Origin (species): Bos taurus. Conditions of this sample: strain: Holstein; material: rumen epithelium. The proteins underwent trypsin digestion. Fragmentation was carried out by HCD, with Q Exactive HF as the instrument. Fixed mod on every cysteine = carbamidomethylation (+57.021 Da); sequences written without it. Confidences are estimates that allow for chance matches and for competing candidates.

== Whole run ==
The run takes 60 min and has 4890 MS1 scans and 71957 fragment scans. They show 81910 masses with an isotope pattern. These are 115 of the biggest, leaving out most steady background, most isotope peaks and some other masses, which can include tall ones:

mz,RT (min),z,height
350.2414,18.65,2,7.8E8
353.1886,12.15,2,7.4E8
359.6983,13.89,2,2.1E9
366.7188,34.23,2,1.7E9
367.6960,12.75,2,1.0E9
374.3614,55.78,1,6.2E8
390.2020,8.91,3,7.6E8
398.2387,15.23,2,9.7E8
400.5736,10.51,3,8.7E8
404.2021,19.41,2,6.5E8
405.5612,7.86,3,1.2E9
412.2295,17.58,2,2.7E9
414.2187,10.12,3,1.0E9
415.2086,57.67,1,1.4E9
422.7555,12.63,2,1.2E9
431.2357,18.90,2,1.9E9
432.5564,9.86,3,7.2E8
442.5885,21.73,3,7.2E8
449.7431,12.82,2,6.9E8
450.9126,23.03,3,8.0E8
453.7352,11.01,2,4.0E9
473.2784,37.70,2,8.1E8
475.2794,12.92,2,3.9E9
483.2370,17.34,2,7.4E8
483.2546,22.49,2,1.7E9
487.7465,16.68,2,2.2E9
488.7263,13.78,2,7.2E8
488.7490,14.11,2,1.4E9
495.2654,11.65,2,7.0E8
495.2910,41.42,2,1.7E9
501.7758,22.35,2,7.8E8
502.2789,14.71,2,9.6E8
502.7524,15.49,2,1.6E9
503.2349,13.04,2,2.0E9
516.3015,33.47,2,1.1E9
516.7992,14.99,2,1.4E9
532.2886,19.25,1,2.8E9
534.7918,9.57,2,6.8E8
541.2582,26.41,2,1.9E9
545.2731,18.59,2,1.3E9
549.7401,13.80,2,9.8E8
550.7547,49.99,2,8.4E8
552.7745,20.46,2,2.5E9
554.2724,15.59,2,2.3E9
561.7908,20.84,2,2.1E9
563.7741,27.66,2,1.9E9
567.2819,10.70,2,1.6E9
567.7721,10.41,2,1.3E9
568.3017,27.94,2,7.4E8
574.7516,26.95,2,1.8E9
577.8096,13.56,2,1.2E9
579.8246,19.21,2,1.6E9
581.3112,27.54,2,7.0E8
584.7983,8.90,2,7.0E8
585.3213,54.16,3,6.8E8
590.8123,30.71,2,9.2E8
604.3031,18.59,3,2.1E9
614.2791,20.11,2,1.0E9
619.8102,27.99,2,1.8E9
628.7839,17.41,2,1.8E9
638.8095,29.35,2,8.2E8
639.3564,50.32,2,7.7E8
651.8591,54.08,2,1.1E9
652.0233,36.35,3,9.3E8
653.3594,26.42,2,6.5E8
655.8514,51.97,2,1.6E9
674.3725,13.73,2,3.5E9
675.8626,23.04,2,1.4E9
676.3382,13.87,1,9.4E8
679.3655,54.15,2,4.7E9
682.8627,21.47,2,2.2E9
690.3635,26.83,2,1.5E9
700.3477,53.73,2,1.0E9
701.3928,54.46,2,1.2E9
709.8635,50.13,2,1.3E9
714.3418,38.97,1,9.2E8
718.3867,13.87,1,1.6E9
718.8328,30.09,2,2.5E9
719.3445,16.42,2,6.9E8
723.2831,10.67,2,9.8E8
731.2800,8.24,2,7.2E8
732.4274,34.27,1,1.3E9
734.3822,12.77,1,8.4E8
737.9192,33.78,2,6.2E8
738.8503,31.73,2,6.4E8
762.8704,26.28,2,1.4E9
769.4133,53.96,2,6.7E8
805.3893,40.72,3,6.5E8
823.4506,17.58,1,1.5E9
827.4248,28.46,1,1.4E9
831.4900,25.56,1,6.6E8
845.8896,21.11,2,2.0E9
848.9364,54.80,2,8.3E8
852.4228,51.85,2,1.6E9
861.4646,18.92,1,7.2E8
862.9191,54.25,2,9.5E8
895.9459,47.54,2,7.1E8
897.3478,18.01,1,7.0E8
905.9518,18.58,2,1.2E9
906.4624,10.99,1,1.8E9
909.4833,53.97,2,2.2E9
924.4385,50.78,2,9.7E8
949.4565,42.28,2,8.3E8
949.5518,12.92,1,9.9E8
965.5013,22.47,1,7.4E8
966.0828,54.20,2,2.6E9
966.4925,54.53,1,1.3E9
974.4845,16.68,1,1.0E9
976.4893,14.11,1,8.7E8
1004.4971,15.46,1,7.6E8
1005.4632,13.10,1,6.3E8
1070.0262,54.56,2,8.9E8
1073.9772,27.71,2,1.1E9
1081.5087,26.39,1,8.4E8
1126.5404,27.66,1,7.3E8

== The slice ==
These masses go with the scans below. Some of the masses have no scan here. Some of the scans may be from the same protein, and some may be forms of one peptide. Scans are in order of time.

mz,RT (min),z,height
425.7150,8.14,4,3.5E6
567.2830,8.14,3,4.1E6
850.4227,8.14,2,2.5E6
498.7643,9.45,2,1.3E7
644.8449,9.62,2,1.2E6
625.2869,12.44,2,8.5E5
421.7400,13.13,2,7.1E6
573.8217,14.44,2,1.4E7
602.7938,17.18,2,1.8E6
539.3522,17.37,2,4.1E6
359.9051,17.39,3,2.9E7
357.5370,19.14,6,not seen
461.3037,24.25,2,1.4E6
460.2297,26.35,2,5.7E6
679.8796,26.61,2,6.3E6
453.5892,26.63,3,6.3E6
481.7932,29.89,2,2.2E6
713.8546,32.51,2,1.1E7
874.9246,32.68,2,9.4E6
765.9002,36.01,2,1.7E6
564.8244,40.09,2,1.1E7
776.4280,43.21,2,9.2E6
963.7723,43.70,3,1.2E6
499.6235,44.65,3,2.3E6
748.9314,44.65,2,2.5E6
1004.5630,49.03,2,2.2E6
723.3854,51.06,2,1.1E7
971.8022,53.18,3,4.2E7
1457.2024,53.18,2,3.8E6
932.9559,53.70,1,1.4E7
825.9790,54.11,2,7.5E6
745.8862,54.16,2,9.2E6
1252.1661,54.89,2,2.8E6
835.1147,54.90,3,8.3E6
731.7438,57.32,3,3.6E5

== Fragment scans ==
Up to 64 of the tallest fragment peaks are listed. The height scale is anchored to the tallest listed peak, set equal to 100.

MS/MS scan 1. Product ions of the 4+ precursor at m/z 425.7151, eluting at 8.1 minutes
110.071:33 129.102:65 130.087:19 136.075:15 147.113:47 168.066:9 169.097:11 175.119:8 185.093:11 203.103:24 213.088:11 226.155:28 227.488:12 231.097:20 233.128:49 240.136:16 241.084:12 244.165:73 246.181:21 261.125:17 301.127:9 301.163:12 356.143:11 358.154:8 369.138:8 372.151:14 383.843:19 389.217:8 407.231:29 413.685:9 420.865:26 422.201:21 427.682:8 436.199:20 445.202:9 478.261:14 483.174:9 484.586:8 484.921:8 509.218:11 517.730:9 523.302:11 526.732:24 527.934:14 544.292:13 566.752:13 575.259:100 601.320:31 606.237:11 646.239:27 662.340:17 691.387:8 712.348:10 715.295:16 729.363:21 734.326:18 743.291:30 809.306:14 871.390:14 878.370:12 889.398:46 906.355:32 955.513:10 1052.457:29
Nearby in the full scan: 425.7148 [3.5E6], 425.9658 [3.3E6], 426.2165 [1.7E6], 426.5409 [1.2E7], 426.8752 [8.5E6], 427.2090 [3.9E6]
Assigned peaks:
147.113 y1 +K
246.181 y2 +V
601.320 y5 +PEE
301.163 y5^2+
955.513 y8 +PKE
478.261 y8^2+
231.097 b2 +TE
129.102 y1-18
130.087 y1-17
712.348 y6-18
662.340 y11-17^2+
213.088 b2-18
203.103 a2
Suggested sequence: TEEQEKPKEPEEVK
Reliability: 90%
Source protein: Bucentaur-2 (BCNT2, A0AAF7AHM4)

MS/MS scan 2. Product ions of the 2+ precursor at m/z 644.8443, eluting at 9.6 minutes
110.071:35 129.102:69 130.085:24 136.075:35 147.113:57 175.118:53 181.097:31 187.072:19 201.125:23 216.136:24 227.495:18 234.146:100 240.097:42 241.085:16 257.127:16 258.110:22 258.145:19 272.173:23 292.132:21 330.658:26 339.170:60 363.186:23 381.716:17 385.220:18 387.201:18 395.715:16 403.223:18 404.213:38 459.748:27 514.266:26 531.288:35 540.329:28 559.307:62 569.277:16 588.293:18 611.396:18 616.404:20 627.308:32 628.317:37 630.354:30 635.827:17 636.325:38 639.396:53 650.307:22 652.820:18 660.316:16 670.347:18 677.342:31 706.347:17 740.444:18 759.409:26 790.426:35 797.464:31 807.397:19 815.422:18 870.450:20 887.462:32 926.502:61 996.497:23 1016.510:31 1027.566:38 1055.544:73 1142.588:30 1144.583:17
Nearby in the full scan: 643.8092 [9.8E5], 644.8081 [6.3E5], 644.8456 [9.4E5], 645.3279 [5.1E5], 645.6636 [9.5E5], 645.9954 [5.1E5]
Assigned peaks:
147.113 y1 +K
234.146 y2 +S
363.186 y3 +E
650.307 y6 +TGE
540.329 b5
639.396 b6 +V
740.444 b7 +T
797.464 b8 +G
926.502 b9 +E
1055.544 b10 +E
1142.588 b11 +S
129.102 y1-18
130.085 y1-17
216.136 y2-18
611.396 a6
636.325 precursor-17^2+
258.145 int. VTG
Suggested sequence: RANVVVTGEESK
Reliability: 99%
Source protein: Bucentaur-2 (BCNT2, A0AAF7AHM4)

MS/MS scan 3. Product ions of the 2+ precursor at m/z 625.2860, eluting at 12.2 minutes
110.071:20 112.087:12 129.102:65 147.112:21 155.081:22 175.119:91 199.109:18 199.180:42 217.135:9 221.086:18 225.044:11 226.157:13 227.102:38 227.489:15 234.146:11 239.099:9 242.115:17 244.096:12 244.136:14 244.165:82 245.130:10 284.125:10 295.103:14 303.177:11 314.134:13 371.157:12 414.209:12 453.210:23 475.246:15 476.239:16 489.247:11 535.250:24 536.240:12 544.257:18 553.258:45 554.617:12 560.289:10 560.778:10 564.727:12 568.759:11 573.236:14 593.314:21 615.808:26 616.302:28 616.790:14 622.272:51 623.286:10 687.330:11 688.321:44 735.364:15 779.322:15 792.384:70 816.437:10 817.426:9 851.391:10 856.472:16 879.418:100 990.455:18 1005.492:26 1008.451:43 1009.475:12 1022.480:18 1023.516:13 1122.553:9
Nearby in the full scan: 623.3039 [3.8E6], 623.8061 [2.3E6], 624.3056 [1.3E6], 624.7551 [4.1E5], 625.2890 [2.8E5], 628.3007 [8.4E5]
Assigned peaks:
175.119 y1 +R
535.250 y5
622.272 y6 +S
735.364 y7 +L
792.384 y8 +G
879.418 y9 +S
1008.451 y10 +E
553.258 y11^2+ +P
242.115 b3 +SGP
371.157 b4 +E
990.455 y10-18
544.257 y11-18^2+
284.125 int. GPE
314.134 int. PES
112.087 imm. R-17
Suggested sequence: SGPESGLSSASDR
Reliability: 99%
Source protein: Palladin, cytoskeletal associated protein (PALLD, A0A3Q1MYK9)

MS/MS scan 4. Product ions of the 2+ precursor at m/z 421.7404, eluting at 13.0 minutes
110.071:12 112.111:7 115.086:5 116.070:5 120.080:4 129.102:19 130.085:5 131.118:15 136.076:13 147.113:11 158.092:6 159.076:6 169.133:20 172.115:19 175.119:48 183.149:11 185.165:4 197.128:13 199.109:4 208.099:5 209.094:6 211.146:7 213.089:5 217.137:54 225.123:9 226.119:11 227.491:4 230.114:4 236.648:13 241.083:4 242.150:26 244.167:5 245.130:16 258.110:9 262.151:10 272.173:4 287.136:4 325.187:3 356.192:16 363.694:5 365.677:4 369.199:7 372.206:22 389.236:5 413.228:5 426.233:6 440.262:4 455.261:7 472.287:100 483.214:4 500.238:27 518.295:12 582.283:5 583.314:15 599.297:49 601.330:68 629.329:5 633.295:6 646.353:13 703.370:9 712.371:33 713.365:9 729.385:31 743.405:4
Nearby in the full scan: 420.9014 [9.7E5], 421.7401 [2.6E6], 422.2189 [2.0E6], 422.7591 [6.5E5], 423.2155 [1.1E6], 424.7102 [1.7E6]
Assigned peaks:
175.119 y1 +R
262.151 y2 +S
472.287 y4 +PI
236.648 y4^2+
601.330 y5 +E
729.385 y6 +Q
242.150 b2 +IQ
158.092 y1-17
455.261 y4-17
583.314 y5-18
356.192 y6-18^2+
225.123 b2-17
413.228 precursor-17^2+
230.114 int. QE-28
258.110 int. QE
Suggested sequence: IQEPISR
Reliability: 98%
Source protein: Gasdermin C (GSDMC, Q2KJ26)

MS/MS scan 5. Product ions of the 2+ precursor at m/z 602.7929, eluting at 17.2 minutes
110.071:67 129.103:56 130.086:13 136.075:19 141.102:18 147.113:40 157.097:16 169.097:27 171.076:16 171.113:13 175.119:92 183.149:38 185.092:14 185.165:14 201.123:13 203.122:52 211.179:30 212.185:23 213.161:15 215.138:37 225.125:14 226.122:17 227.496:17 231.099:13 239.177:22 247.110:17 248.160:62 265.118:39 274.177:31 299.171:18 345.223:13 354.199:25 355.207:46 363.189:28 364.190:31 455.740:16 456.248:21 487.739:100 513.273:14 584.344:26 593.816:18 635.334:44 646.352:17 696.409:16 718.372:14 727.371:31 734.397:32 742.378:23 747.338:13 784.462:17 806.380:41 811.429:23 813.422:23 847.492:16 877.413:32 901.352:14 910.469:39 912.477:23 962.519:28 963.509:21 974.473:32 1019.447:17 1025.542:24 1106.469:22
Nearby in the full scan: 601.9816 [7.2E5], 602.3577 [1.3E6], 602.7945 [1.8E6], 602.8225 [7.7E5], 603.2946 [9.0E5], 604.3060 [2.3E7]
Assigned peaks:
147.113 y1 +K
355.207 y3 +AH
696.409 y6 +LEV
811.429 y7 +D
912.477 y8 +T
129.103 y1-18
130.086 y1-17
265.118 a2
110.071 imm. H
136.075 imm. Y
Suggested sequence: EYTDLEVAHK
Reliability: 85%
Other candidates: MVPAGM[Oxidation]GAGLER 5%
Another sequence also explains some of the peaks.
Source protein: Reticulon (RTN4, F1N405)

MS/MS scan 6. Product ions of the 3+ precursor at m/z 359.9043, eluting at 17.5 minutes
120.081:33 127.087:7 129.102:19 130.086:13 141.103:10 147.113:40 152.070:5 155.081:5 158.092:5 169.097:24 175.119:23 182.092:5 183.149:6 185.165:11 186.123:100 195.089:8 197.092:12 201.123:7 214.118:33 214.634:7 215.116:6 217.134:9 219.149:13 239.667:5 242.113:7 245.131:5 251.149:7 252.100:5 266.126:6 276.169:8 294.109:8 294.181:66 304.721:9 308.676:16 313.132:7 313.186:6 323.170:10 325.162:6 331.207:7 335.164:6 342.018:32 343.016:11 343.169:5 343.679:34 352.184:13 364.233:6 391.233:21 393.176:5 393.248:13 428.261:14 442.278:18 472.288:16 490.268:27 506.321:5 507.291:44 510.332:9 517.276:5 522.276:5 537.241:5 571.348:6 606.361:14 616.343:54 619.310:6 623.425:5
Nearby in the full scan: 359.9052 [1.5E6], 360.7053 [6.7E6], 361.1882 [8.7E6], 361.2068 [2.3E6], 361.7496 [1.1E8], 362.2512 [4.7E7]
Assigned peaks:
175.119 y1 +R
442.278 y4 +PIG
158.092 y1-17
215.116 y2-17
506.321 b4-17
Suggested sequence: RRPILPIGR
Reliability: 90%
Source protein: Gasdermin C (GSDMC, Q2KJ26)

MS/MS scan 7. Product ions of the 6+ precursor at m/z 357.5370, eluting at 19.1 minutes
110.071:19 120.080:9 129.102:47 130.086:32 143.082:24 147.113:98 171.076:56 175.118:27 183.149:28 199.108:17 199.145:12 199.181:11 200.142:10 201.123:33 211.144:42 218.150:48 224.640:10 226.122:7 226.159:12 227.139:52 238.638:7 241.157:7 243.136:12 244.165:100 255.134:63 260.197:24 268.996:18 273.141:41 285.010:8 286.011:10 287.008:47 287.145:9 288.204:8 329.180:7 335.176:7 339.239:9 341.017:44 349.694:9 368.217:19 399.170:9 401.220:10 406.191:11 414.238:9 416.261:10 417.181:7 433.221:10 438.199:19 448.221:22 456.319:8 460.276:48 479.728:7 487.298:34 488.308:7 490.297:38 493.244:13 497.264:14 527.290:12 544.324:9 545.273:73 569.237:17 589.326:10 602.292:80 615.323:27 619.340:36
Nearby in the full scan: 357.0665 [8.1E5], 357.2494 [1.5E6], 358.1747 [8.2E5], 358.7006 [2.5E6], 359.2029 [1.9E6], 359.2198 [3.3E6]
Assigned peaks: -
Suggested sequence: unidentified

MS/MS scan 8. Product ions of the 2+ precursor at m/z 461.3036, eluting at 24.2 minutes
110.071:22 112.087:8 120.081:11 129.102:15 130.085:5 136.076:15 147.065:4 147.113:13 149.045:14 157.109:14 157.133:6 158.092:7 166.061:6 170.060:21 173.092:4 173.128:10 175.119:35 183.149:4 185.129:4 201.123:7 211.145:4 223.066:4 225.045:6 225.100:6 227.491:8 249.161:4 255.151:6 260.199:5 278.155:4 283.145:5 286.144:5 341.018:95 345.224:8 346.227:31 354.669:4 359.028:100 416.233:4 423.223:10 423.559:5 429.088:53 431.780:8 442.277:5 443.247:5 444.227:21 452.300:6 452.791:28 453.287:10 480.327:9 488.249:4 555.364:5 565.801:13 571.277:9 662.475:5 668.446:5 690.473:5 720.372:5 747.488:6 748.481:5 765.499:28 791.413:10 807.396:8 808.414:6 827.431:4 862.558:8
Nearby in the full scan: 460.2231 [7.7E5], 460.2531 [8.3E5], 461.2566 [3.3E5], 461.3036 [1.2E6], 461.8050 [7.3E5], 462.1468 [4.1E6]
Assigned peaks:
175.119 y1 +R
345.224 y3 +IG
442.277 y4 +P
555.364 y5 +L
668.446 y6 +I
765.499 y7 +P
480.327 b4
690.473 b6 +PI
747.488 b7 +G
157.109 y1-18
158.092 y1-17
662.475 a6
452.300 precursor-18^2+
452.791 precursor-17^2+
112.087 imm. R-17
Suggested sequence: RPILPIGR
Reliability: 99%
Source protein: Gasdermin C (GSDMC, Q2KJ26)

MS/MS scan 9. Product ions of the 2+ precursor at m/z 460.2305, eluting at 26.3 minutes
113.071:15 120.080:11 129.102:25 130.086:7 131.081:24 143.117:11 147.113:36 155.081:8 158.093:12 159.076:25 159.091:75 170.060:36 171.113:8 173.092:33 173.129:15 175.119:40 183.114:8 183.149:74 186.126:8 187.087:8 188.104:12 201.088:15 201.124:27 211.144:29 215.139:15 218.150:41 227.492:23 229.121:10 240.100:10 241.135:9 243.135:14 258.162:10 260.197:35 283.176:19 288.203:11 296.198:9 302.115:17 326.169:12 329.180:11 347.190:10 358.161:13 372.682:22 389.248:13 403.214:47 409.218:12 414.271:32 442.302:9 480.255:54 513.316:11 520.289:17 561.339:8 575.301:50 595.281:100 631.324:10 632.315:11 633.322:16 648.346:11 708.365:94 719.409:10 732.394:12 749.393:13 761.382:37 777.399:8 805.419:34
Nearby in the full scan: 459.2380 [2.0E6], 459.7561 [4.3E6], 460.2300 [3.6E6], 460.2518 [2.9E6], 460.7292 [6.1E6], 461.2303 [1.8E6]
Assigned peaks:
147.113 y1 +K
218.150 y2 +A
347.190 y3 +E
575.301 y5 +DL
761.382 y6 +W
159.076 b2 +GT
129.102 y1-18
130.086 y1-17
201.124 y2-17
329.180 y3-18
372.682 y6-17^2+
131.081 a2
358.161 int. DLE
159.091 imm. W
Suggested sequence: GTWDLEAK
Reliability: 99%
Source protein: Gasdermin C (GSDMC, Q2KJ26)

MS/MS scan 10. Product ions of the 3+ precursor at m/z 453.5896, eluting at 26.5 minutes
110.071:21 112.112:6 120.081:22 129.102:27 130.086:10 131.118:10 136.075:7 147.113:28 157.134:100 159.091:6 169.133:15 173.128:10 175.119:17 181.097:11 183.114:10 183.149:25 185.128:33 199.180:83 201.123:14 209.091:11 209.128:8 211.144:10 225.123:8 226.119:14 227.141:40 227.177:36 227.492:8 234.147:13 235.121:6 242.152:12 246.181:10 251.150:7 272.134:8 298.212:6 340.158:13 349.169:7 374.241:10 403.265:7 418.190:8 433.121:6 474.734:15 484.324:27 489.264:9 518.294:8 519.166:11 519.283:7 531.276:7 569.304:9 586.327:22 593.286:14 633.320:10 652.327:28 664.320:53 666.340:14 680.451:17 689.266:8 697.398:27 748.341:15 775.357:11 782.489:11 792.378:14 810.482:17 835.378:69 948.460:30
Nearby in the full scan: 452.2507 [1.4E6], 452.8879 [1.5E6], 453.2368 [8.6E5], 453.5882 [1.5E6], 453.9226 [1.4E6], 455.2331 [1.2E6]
Assigned peaks:
147.113 y1 +K
403.265 y3 +KQ
518.294 y4 +D
633.320 y5 +D
748.341 y6 +D
835.378 y7 +S
418.190 y7^2+
948.460 y8 +I
474.734 y8^2+
531.276 y9^2+ +L
185.128 b2 +AI
298.212 b3 +L
129.102 y1-18
130.086 y1-17
157.134 a2
433.121 int. SDDD
Suggested sequence: AILLISDDDKQK
Reliability: 99%
Source protein: Gasdermin C (GSDMC, Q2KJ26)

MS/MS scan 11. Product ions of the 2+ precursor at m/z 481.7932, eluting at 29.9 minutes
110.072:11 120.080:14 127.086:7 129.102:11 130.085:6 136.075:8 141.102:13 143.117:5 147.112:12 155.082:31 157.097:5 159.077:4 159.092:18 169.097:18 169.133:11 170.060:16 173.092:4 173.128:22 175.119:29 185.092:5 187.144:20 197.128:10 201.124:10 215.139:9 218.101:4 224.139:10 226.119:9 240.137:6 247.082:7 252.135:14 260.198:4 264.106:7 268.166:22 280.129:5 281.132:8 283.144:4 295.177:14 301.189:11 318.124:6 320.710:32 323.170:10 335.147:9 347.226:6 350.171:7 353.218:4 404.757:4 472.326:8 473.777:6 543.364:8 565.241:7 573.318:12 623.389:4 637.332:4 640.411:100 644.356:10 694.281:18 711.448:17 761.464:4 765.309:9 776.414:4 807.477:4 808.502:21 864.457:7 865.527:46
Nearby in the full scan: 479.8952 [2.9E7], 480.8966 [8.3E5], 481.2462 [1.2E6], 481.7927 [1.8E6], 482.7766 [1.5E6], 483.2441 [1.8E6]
Assigned peaks:
175.119 y1 +R
472.326 y4 +ALL
543.364 y5 +A
640.411 y6 +P
320.710 y6^2+
711.448 y7 +A
808.502 y8 +P
404.757 y8^2+
865.527 y9 +G
155.082 b2 +PG
252.135 b3 +P
323.170 b4 +A
623.389 y6-17
127.086 a2
224.139 a3
295.177 a4
141.102 int. PA-28
169.097 int. PA
226.119 int. GPA
353.218 int. PAAL
Suggested sequence: PGPAPAALLR
Reliability: 99%
Source protein: Palladin, cytoskeletal associated protein (PALLD, A0A3Q1MYK9)

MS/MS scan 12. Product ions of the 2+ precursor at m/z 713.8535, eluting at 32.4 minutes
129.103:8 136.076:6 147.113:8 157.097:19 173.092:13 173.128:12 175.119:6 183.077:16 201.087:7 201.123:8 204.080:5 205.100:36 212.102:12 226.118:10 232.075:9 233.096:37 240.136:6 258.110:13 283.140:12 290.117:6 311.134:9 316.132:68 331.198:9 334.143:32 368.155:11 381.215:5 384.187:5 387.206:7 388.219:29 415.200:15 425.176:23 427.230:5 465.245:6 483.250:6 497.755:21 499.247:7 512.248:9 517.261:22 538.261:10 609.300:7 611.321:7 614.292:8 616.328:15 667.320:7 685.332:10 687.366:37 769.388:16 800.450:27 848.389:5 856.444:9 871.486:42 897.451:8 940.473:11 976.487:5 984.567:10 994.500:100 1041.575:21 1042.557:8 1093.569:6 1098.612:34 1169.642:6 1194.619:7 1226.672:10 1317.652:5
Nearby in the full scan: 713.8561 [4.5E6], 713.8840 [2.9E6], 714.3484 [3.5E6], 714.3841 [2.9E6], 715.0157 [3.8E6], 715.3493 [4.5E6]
Assigned peaks:
147.113 y1 +K
381.215 y3 +AY
512.248 y4 +M
611.321 y5 +V
769.388 y7 +GT
897.451 y8 +Q
994.500 y9 +P
497.755 y9^2+
1093.569 y10 +V
1194.619 y11 +T
233.096 b2 +TM
334.143 b3 +T
129.103 y1-18
976.487 y9-18
316.132 b3-18
415.200 b4-18
205.100 a2
173.128 int. TV-28
201.123 int. TV
226.118 int. PQ
283.140 int. PQG
384.187 int. PQGT
614.292 int. PQGTVM
136.076 imm. Y
Suggested sequence: TMTVPQGTVMAYK
Reliability: 99%
Source protein: Gasdermin C (GSDMC, Q2KJ26)
Likely co-fragmented peptide: EAGAGGLAIAVEGPSK/2 at m/z 713.88, with b2 201.087, b3 258.110, y3 331.198, y4 388.219, y5 517.261, y6 616.328, y7 687.366, y8 800.450, y9 871.486, y10 984.567, y12 1098.612, y14 1226.672

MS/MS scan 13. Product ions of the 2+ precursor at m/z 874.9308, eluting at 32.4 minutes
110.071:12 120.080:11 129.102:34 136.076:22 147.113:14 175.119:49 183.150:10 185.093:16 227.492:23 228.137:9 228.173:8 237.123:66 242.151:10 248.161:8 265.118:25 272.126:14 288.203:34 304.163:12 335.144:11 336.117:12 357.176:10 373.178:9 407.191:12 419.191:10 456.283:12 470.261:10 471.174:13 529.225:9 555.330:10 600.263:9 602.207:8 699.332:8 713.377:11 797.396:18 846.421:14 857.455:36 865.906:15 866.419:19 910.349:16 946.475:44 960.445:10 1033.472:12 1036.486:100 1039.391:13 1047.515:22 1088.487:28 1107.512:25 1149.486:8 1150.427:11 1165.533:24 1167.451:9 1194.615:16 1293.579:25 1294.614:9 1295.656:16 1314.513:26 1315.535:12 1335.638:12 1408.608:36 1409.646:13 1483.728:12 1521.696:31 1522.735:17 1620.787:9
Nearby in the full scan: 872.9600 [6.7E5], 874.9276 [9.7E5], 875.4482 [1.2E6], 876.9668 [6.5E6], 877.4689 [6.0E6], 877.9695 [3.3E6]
Assigned peaks:
175.119 y1 +R
335.144 y2 +C
1036.486 y8
1165.533 y9 +E
1293.579 y10 +Q
1408.608 y11 +D
1521.696 y12 +L
1620.787 y13 +V
228.173 b2 +KV
456.283 b4 +LD
713.377 b6 +QE
866.419 precursor-17^2+
357.176 int. LDQ
120.080 imm. F
Suggested sequence: KVLDQEPSFLQECR
Reliability: 99%
Source protein: Gasdermin C (GSDMC, Q2KJ26)

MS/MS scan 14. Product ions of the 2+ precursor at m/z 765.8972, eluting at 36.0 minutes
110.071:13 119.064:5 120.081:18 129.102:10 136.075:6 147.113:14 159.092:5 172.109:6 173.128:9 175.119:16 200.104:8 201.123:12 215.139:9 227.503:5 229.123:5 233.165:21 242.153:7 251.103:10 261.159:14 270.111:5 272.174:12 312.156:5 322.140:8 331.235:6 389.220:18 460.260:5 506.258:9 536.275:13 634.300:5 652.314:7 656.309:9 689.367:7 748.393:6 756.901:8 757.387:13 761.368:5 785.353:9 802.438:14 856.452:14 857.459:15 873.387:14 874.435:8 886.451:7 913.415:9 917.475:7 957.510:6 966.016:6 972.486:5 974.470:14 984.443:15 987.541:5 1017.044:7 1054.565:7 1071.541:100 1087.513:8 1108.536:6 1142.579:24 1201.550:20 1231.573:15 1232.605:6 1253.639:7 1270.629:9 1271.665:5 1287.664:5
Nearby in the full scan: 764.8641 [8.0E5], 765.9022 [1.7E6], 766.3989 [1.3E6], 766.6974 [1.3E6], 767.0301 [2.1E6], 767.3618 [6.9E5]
Assigned peaks:
175.119 y1 +R
689.367 y6
802.438 y7 +L
917.475 y8 +D
1071.541 y10 +PG
536.275 y10^2+
1142.579 y11 +A
1270.629 y12 +Q
261.159 b2 +FL
389.220 b3 +Q
460.260 b4 +A
233.165 a2
756.901 precursor-18^2+
757.387 precursor-17^2+
172.109 int. QA-28
173.128 int. TV-28
200.104 int. QA
201.123 int. TV
215.139 int. LT
270.111 int. PGD
120.081 imm. F
Suggested sequence: FLQAPGDLTVQEGR
Reliability: 99%
Source protein: Palladin, cytoskeletal associated protein (PALLD, A0A3Q1MYK9)

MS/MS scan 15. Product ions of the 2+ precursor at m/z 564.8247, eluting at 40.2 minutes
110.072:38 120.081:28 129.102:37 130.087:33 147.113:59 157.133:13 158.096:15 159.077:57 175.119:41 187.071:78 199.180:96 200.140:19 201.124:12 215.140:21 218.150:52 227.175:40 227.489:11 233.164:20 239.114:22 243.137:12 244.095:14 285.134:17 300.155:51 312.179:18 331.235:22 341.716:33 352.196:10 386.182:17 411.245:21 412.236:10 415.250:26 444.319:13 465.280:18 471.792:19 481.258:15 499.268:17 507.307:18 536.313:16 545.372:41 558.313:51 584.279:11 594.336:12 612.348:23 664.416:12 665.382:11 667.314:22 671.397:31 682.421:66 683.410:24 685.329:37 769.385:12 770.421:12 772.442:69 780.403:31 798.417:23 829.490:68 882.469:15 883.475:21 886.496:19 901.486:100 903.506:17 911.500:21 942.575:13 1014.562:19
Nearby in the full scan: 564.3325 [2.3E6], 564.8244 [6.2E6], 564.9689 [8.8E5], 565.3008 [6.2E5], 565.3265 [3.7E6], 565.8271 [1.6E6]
Assigned peaks:
147.113 y1 +K
218.150 y2 +A
331.235 y3 +L
444.319 y4 +I
545.372 y5 +T
682.421 y6 +H
341.716 y6^2+
829.490 y7 +F
415.250 y7^2+
942.575 y8 +L
471.792 y8^2+
507.307 y9^2+ +A
187.071 b2 +DA
300.155 b3 +L
584.279 b5 +FH
685.329 b6 +T
798.417 b7 +I
911.500 b8 +L
129.102 y1-18
130.087 y1-17
200.140 y2-18
201.124 y2-17
664.416 y6-18
667.314 b6-18
780.403 b7-18
159.077 a2
770.421 a7
199.180 int. IL-28
215.140 int. TI
227.175 int. IL
239.114 int. HT
285.134 int. FH
352.196 int. HTI
386.182 int. FHT
465.280 int. HTIL
499.268 int. LFHT
110.072 imm. H
120.081 imm. F
Suggested sequence: DALFHTILAK
Reliability: 99%
Source protein: Gasdermin C (GSDMC, Q2KJ26)

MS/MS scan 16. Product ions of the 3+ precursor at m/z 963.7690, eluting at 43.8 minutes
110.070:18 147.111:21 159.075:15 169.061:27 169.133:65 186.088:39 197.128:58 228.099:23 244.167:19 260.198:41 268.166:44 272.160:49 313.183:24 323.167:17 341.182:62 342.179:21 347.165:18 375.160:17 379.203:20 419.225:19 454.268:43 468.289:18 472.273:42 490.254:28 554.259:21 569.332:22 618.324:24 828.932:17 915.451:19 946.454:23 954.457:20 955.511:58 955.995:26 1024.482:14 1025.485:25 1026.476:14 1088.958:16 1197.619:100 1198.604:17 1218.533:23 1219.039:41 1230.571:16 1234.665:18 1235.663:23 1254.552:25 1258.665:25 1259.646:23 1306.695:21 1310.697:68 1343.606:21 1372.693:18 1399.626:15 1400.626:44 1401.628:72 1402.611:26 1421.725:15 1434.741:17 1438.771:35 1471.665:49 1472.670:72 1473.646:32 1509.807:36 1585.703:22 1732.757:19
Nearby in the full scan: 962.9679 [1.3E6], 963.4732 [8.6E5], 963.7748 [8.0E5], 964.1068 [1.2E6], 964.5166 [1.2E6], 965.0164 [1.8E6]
Assigned peaks:
147.111 y1 +K
260.198 y2 +L
472.273 y4 +PD
1088.958 y18^2+
1219.039 y20^2+ +PY
1254.552 y21^2+ +A
186.088 b2 +GQ
454.268 y4-18
1343.606 y23-18^2+
169.061 b2-17
110.070 imm. H
Suggested sequence: GQPVAPYN[Deamidated]TTQFLMDDHDQEEPDLK
Reliability: 45%
Other candidates: GQPVAPYNTTQFLMDDHDQ[Deamidated]EEPDLK 25%; GQPVAPYNTTQ[Deamidated]FLMDDHDQEEPDLK 10%
Localization is not certain.
Source protein: Protein HEXIM1 (HEXIM1, Q0X0C4), if the peptide is right

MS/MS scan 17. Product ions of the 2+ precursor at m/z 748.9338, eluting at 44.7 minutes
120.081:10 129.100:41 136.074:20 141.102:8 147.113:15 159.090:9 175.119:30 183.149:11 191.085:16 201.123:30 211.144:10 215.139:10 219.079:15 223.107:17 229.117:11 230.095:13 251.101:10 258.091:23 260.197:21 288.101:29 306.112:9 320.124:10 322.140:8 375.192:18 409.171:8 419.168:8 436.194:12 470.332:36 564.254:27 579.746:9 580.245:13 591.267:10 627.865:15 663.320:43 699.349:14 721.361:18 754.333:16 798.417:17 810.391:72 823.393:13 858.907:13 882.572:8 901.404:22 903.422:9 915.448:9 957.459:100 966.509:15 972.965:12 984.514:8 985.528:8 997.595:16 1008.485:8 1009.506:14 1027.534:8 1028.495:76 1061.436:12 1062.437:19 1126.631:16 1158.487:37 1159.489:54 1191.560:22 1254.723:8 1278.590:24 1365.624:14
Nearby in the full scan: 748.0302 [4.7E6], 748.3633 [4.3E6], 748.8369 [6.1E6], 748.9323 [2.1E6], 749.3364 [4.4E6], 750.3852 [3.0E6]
Assigned peaks:
147.113 y1 +K
260.197 y2 +L
470.332 y4 +PI
882.572 y8
997.595 y9 +N[Deamidated]
1126.631 y10 +E
1254.723 y11 +K
627.865 y11^2+
1027.534 b9
1009.506 b9-18
215.139 a2
Suggested sequence: ELKEN[Deamidated]GELLPILK
Reliability: 90%
Source protein: Glutaredoxin-3 (GLRX3, Q58DA7)

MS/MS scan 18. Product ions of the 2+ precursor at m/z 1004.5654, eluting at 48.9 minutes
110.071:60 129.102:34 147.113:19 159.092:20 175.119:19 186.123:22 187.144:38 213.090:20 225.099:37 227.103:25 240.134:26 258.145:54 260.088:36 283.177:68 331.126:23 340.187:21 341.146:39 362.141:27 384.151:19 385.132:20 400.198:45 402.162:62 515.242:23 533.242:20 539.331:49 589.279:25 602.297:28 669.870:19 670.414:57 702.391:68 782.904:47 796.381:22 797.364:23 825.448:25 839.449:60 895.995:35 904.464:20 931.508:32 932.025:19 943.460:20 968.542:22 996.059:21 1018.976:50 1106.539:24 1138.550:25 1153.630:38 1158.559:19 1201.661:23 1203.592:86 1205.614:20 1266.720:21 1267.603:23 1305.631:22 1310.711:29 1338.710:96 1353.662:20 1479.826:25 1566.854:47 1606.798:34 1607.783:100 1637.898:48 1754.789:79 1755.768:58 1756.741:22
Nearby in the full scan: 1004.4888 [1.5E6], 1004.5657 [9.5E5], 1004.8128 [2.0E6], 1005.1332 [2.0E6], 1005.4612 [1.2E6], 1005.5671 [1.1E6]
Assigned peaks:
175.119 y1 +R
968.542 y8
1637.898 b15
825.448 y15-18^2+
996.059 precursor-17^2+
110.071 imm. H
Suggested sequence: VLQLSDTAIVPISYHVPR
Reliability: 60%
Other candidates: AGALEPLPGGPARLGGPGPAPR 10%
Another sequence also explains some of the peaks.
Source protein: Coronin-7 (CORO7, Q0V8F1), if the peptide is right
Likely co-fragmented peptide: SGDAAIVDM[Oxidation]VPGKPMCVESFSDYPPLGR/3 at m/z 1004.47, with b3 260.088, b4 331.126, b5 402.162, b6 515.242, y5 539.331, y6 702.391, y10 1138.550, y11 1267.603, y15 1754.789

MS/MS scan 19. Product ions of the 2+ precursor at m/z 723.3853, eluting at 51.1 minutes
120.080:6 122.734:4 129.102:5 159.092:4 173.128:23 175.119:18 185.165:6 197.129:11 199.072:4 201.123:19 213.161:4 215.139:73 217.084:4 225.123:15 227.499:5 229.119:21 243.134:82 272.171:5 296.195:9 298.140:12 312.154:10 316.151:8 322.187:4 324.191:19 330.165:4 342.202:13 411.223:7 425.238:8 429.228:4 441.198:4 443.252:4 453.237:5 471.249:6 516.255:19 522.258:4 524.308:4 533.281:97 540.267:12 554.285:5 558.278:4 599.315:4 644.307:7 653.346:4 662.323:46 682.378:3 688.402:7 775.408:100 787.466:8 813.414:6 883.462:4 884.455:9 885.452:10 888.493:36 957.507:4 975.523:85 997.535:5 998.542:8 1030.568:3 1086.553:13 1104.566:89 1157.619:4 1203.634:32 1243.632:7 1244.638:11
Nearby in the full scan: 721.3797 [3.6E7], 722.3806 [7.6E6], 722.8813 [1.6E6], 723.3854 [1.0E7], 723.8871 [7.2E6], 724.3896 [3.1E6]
Assigned peaks:
175.119 y1 +R
322.187 y2 +F
533.281 y4 +PN
662.323 y5 +E
775.408 y6 +L
888.493 y7 +I
975.523 y8 +S
1104.566 y9 +E
1203.634 y10 +V
243.134 b2 +EL
342.202 b3 +V
471.249 b4 +E
558.278 b5 +S
516.255 y4-17
644.307 y5-18
957.507 y8-18
1086.553 y9-18
225.123 b2-18
324.191 b3-18
453.237 b4-18
540.267 b5-18
653.346 b6-18
215.139 a2
443.252 a4
173.128 int. SI-28
185.165 int. LV-28
201.123 int. SI
213.161 int. LV
229.119 int. VE
298.140 int. VES-18
312.154 int. ESI-18
316.151 int. VES
330.165 int. ESI
120.080 imm. F
Suggested sequence: ELVESILEPNFR
Reliability: 99%
Source protein: Gasdermin C (GSDMC, Q2KJ26)

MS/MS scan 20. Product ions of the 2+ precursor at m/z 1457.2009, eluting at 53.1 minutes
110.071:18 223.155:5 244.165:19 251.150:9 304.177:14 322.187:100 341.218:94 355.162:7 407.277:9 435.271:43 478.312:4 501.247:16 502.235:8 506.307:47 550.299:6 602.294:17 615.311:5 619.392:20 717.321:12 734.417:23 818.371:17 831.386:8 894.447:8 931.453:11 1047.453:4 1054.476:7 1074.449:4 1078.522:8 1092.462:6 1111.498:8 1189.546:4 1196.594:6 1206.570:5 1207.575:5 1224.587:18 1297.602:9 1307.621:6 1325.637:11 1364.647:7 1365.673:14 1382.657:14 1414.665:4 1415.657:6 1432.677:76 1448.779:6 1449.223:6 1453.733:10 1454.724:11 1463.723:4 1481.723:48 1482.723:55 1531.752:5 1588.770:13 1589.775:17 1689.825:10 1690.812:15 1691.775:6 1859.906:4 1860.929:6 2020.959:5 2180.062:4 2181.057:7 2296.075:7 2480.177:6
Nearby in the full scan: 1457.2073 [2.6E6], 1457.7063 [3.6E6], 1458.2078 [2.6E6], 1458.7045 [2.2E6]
Assigned peaks:
244.165 y2 +PK
341.218 y3 +P
501.247 y4 +C
602.294 y5 +T
717.321 y6 +D
818.371 y7 +T
931.453 y8 +L
1078.522 y9 +F
1206.570 y10 +Q
1432.677 y12 +PE
1531.752 y13 +V
1588.770 y14 +G
1689.825 y15 +T
1859.906 y17 +GL
322.187 b3 +AIH
435.271 b4 +I
506.307 b5 +A
619.392 b6 +L
734.417 b7 +D
894.447 b8 +C
1054.476 b9 +C
1111.498 b10 +G
1224.587 b11 +L
1325.637 b12 +T
1382.657 b13 +G
1481.723 b14 +V
1189.546 y10-17
1414.665 y12-18
1415.657 y12-17
304.177 b3-18
1307.621 b12-18
1364.647 b13-18
1463.723 b14-18
2180.062 b20-17
407.277 a4
478.312 a5
1196.594 a11
1453.733 a14
223.155 int. IH-28
251.150 int. IH
355.162 int. PEQ
615.311 int. PEQFL
110.071 imm. H
1207.575 y10 iso1
1454.724 a14 iso1
1482.723 b14 iso1
1589.775 y14 iso1
2181.057 b20-17 iso1
Suggested sequence: AIHIALDCCGLTGVPEQFLTDTCPPK
Reliability: 99%
Source protein: CD9 antigen (CD9, P30932)

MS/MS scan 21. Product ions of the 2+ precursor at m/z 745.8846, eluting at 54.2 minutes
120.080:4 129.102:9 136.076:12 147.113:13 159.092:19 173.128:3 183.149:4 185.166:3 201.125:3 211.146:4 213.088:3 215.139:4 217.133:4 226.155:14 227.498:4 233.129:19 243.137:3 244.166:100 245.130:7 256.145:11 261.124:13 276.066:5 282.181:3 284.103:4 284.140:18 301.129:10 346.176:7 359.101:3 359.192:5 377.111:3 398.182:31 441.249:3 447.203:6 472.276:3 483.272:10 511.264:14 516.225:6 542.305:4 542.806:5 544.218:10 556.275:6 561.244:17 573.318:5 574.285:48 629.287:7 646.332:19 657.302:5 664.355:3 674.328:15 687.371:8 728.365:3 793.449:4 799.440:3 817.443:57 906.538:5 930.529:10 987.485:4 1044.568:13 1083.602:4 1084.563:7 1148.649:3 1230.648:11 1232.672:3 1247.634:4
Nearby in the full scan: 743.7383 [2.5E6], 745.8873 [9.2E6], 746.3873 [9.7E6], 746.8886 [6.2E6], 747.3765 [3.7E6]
Assigned peaks:
147.113 y1 +K
244.166 y2 +P
359.192 y3 +D
472.276 y4 +L
573.318 y5 +T
817.443 y7 +PF
930.529 y8 +I
1044.568 y9 +N
1230.648 y10 +W
664.355 y11^2+ +P
261.124 b2 +YP
447.203 b3 +W
561.244 b4 +N
674.328 b5 +I
129.102 y1-18
226.155 y2-18
799.440 y7-18
544.218 b4-17
657.302 b5-17
233.129 a2
646.332 a5
183.149 int. IP-28
211.146 int. IP
213.088 int. DP
215.139 int. TL
217.133 int. PF-28
245.130 int. PF
256.145 int. PW-28
284.140 int. PW
301.129 int. WN
346.176 int. PFT
398.182 int. PWN
511.264 int. PWNI
574.285 int. PFTLD
120.080 imm. F
136.076 imm. Y
159.092 imm. W
Suggested sequence: YPWNIPFTLDPK
Reliability: 99%
Source protein: Gasdermin C (GSDMC, Q2KJ26)

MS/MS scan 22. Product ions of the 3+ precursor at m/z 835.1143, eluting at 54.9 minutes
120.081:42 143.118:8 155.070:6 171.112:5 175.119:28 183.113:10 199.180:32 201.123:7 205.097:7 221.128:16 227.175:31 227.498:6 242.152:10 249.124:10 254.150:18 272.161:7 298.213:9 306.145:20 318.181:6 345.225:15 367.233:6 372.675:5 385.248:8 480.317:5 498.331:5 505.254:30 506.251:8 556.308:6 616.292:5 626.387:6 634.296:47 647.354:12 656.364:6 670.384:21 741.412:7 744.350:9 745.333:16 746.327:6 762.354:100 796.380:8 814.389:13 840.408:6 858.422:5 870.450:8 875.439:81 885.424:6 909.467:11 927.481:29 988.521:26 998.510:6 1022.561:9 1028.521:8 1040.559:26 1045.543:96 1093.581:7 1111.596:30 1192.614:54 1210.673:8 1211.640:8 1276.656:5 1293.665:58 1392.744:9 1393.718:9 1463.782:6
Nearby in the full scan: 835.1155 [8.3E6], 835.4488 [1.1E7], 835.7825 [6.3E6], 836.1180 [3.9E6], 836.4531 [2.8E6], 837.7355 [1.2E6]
Assigned peaks:
175.119 y1 +R
345.225 y3 +GL
505.254 y4 +C
634.296 y5 +E
762.354 y6 +Q
875.439 y7 +L
988.521 y8 +L
1045.543 y9 +G
1192.614 y10 +F
1293.665 y11 +T
1392.744 y12 +V
1463.782 y13 +A
227.175 b2 +LL
298.213 b3 +A
385.248 b4 +S
498.331 b5 +L
626.387 b6 +Q
741.412 b7 +D
870.450 b8 +E
927.481 b9 +G
1040.559 b10 +L
1111.596 b11 +A
1210.673 b12 +V
616.292 y5-18
744.350 y6-18
745.333 y6-17
372.675 y6-18^2+
858.422 y7-17
1028.521 y9-17
1276.656 y11-17
367.233 b4-18
480.317 b5-18
909.467 b9-18
1022.561 b10-18
1093.581 b11-18
199.180 a2
143.118 int. GL-28
171.112 int. GL
183.113 int. SL-18
201.123 int. SL
205.097 int. FG
221.128 int. TF-28
242.152 int. LQ
249.124 int. TF
254.150 int. LAS-18
272.161 int. LAS
306.145 int. TFG
318.181 int. FGL
120.081 imm. F
Suggested sequence: LLASLQDEGLAVTFGLLQECGLR
Reliability: 99%
Source protein: Gasdermin C (GSDMC, Q2KJ26)

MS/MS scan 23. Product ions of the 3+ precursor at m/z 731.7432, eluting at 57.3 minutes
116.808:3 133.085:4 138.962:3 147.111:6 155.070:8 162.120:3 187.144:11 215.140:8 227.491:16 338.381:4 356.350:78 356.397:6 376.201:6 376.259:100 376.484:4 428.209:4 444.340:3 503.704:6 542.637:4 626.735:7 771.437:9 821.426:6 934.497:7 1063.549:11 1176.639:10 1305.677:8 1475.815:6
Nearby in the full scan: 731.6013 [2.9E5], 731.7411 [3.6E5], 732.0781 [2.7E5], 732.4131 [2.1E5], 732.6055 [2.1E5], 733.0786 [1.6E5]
Assigned peaks: -
Suggested sequence: not identified

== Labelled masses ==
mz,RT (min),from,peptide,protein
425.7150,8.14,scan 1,TEEQEKPKEPEEVK,BCNT2
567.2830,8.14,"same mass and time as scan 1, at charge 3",TEEQEKPKEPEEVK,BCNT2
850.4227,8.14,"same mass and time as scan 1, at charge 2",TEEQEKPKEPEEVK,BCNT2
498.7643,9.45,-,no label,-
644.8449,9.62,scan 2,RANVVVTGEESK,BCNT2
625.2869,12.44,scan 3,SGPESGLSSASDR,PALLD
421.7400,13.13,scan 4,IQEPISR,GSDMC
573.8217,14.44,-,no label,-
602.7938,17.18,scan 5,EYTDLEVAHK,RTN4
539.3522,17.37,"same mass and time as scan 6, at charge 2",RRPILPIGR,GSDMC
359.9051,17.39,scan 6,RRPILPIGR,GSDMC
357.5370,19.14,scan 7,no label,-
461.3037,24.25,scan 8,RPILPIGR,GSDMC
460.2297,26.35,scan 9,GTWDLEAK,GSDMC
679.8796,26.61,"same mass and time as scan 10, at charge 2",AILLISDDDKQK,GSDMC
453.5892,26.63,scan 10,AILLISDDDKQK,GSDMC
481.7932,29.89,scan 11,PGPAPAALLR,PALLD
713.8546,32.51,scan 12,TMTVPQGTVMAYK,GSDMC
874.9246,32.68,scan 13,KVLDQEPSFLQECR,GSDMC
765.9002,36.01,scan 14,FLQAPGDLTVQEGR,PALLD
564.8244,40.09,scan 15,DALFHTILAK,GSDMC
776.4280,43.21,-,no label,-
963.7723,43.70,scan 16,GQPVAPYN[Deamidated]TTQFLMDDHDQEEPDLK (only a guess),"HEXIM1, if the peptide is right"
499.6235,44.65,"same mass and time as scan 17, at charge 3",ELKEN[Deamidated]GELLPILK,GLRX3
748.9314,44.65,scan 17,ELKEN[Deamidated]GELLPILK,GLRX3
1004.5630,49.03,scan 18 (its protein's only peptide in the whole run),VLQLSDTAIVPISYHVPR (uncertain),"CORO7, if the peptide is right (rests on one peptide)"
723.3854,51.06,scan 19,ELVESILEPNFR,GSDMC
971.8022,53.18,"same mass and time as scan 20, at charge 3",AIHIALDCCGLTGVPEQFLTDTCPPK,CD9
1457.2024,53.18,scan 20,AIHIALDCCGLTGVPEQFLTDTCPPK,CD9
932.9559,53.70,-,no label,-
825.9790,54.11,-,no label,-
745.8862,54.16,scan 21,YPWNIPFTLDPK,GSDMC
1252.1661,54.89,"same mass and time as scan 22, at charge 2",LLASLQDEGLAVTFGLLQECGLR,GSDMC
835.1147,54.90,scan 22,LLASLQDEGLAVTFGLLQECGLR,GSDMC
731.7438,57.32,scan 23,no label,-

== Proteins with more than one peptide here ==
- Scans 1 and 2: 2 peptides of Bucentaur-2 (BCNT2, A0AAF7AHM4). These scans cover residues 150-163 and 226-237 of its 680 residues.
- Scans 3, 11 and 14: 3 peptides of Palladin, cytoskeletal associated protein (PALLD, A0A3Q1MYK9). These scans cover residues 606-618, 796-805 and 1109-1122 of its 1302 residues.
- Scans 4, 6, 8, 9, 10, 12, 13, 15, 19, 21 and 22: 11 peptides of Gasdermin C (GSDMC, Q2KJ26). These scans cover residues 135-148, 204-216, 228-239, 282-297, 322-331, 407-453 and 461-468 of its 487 residues.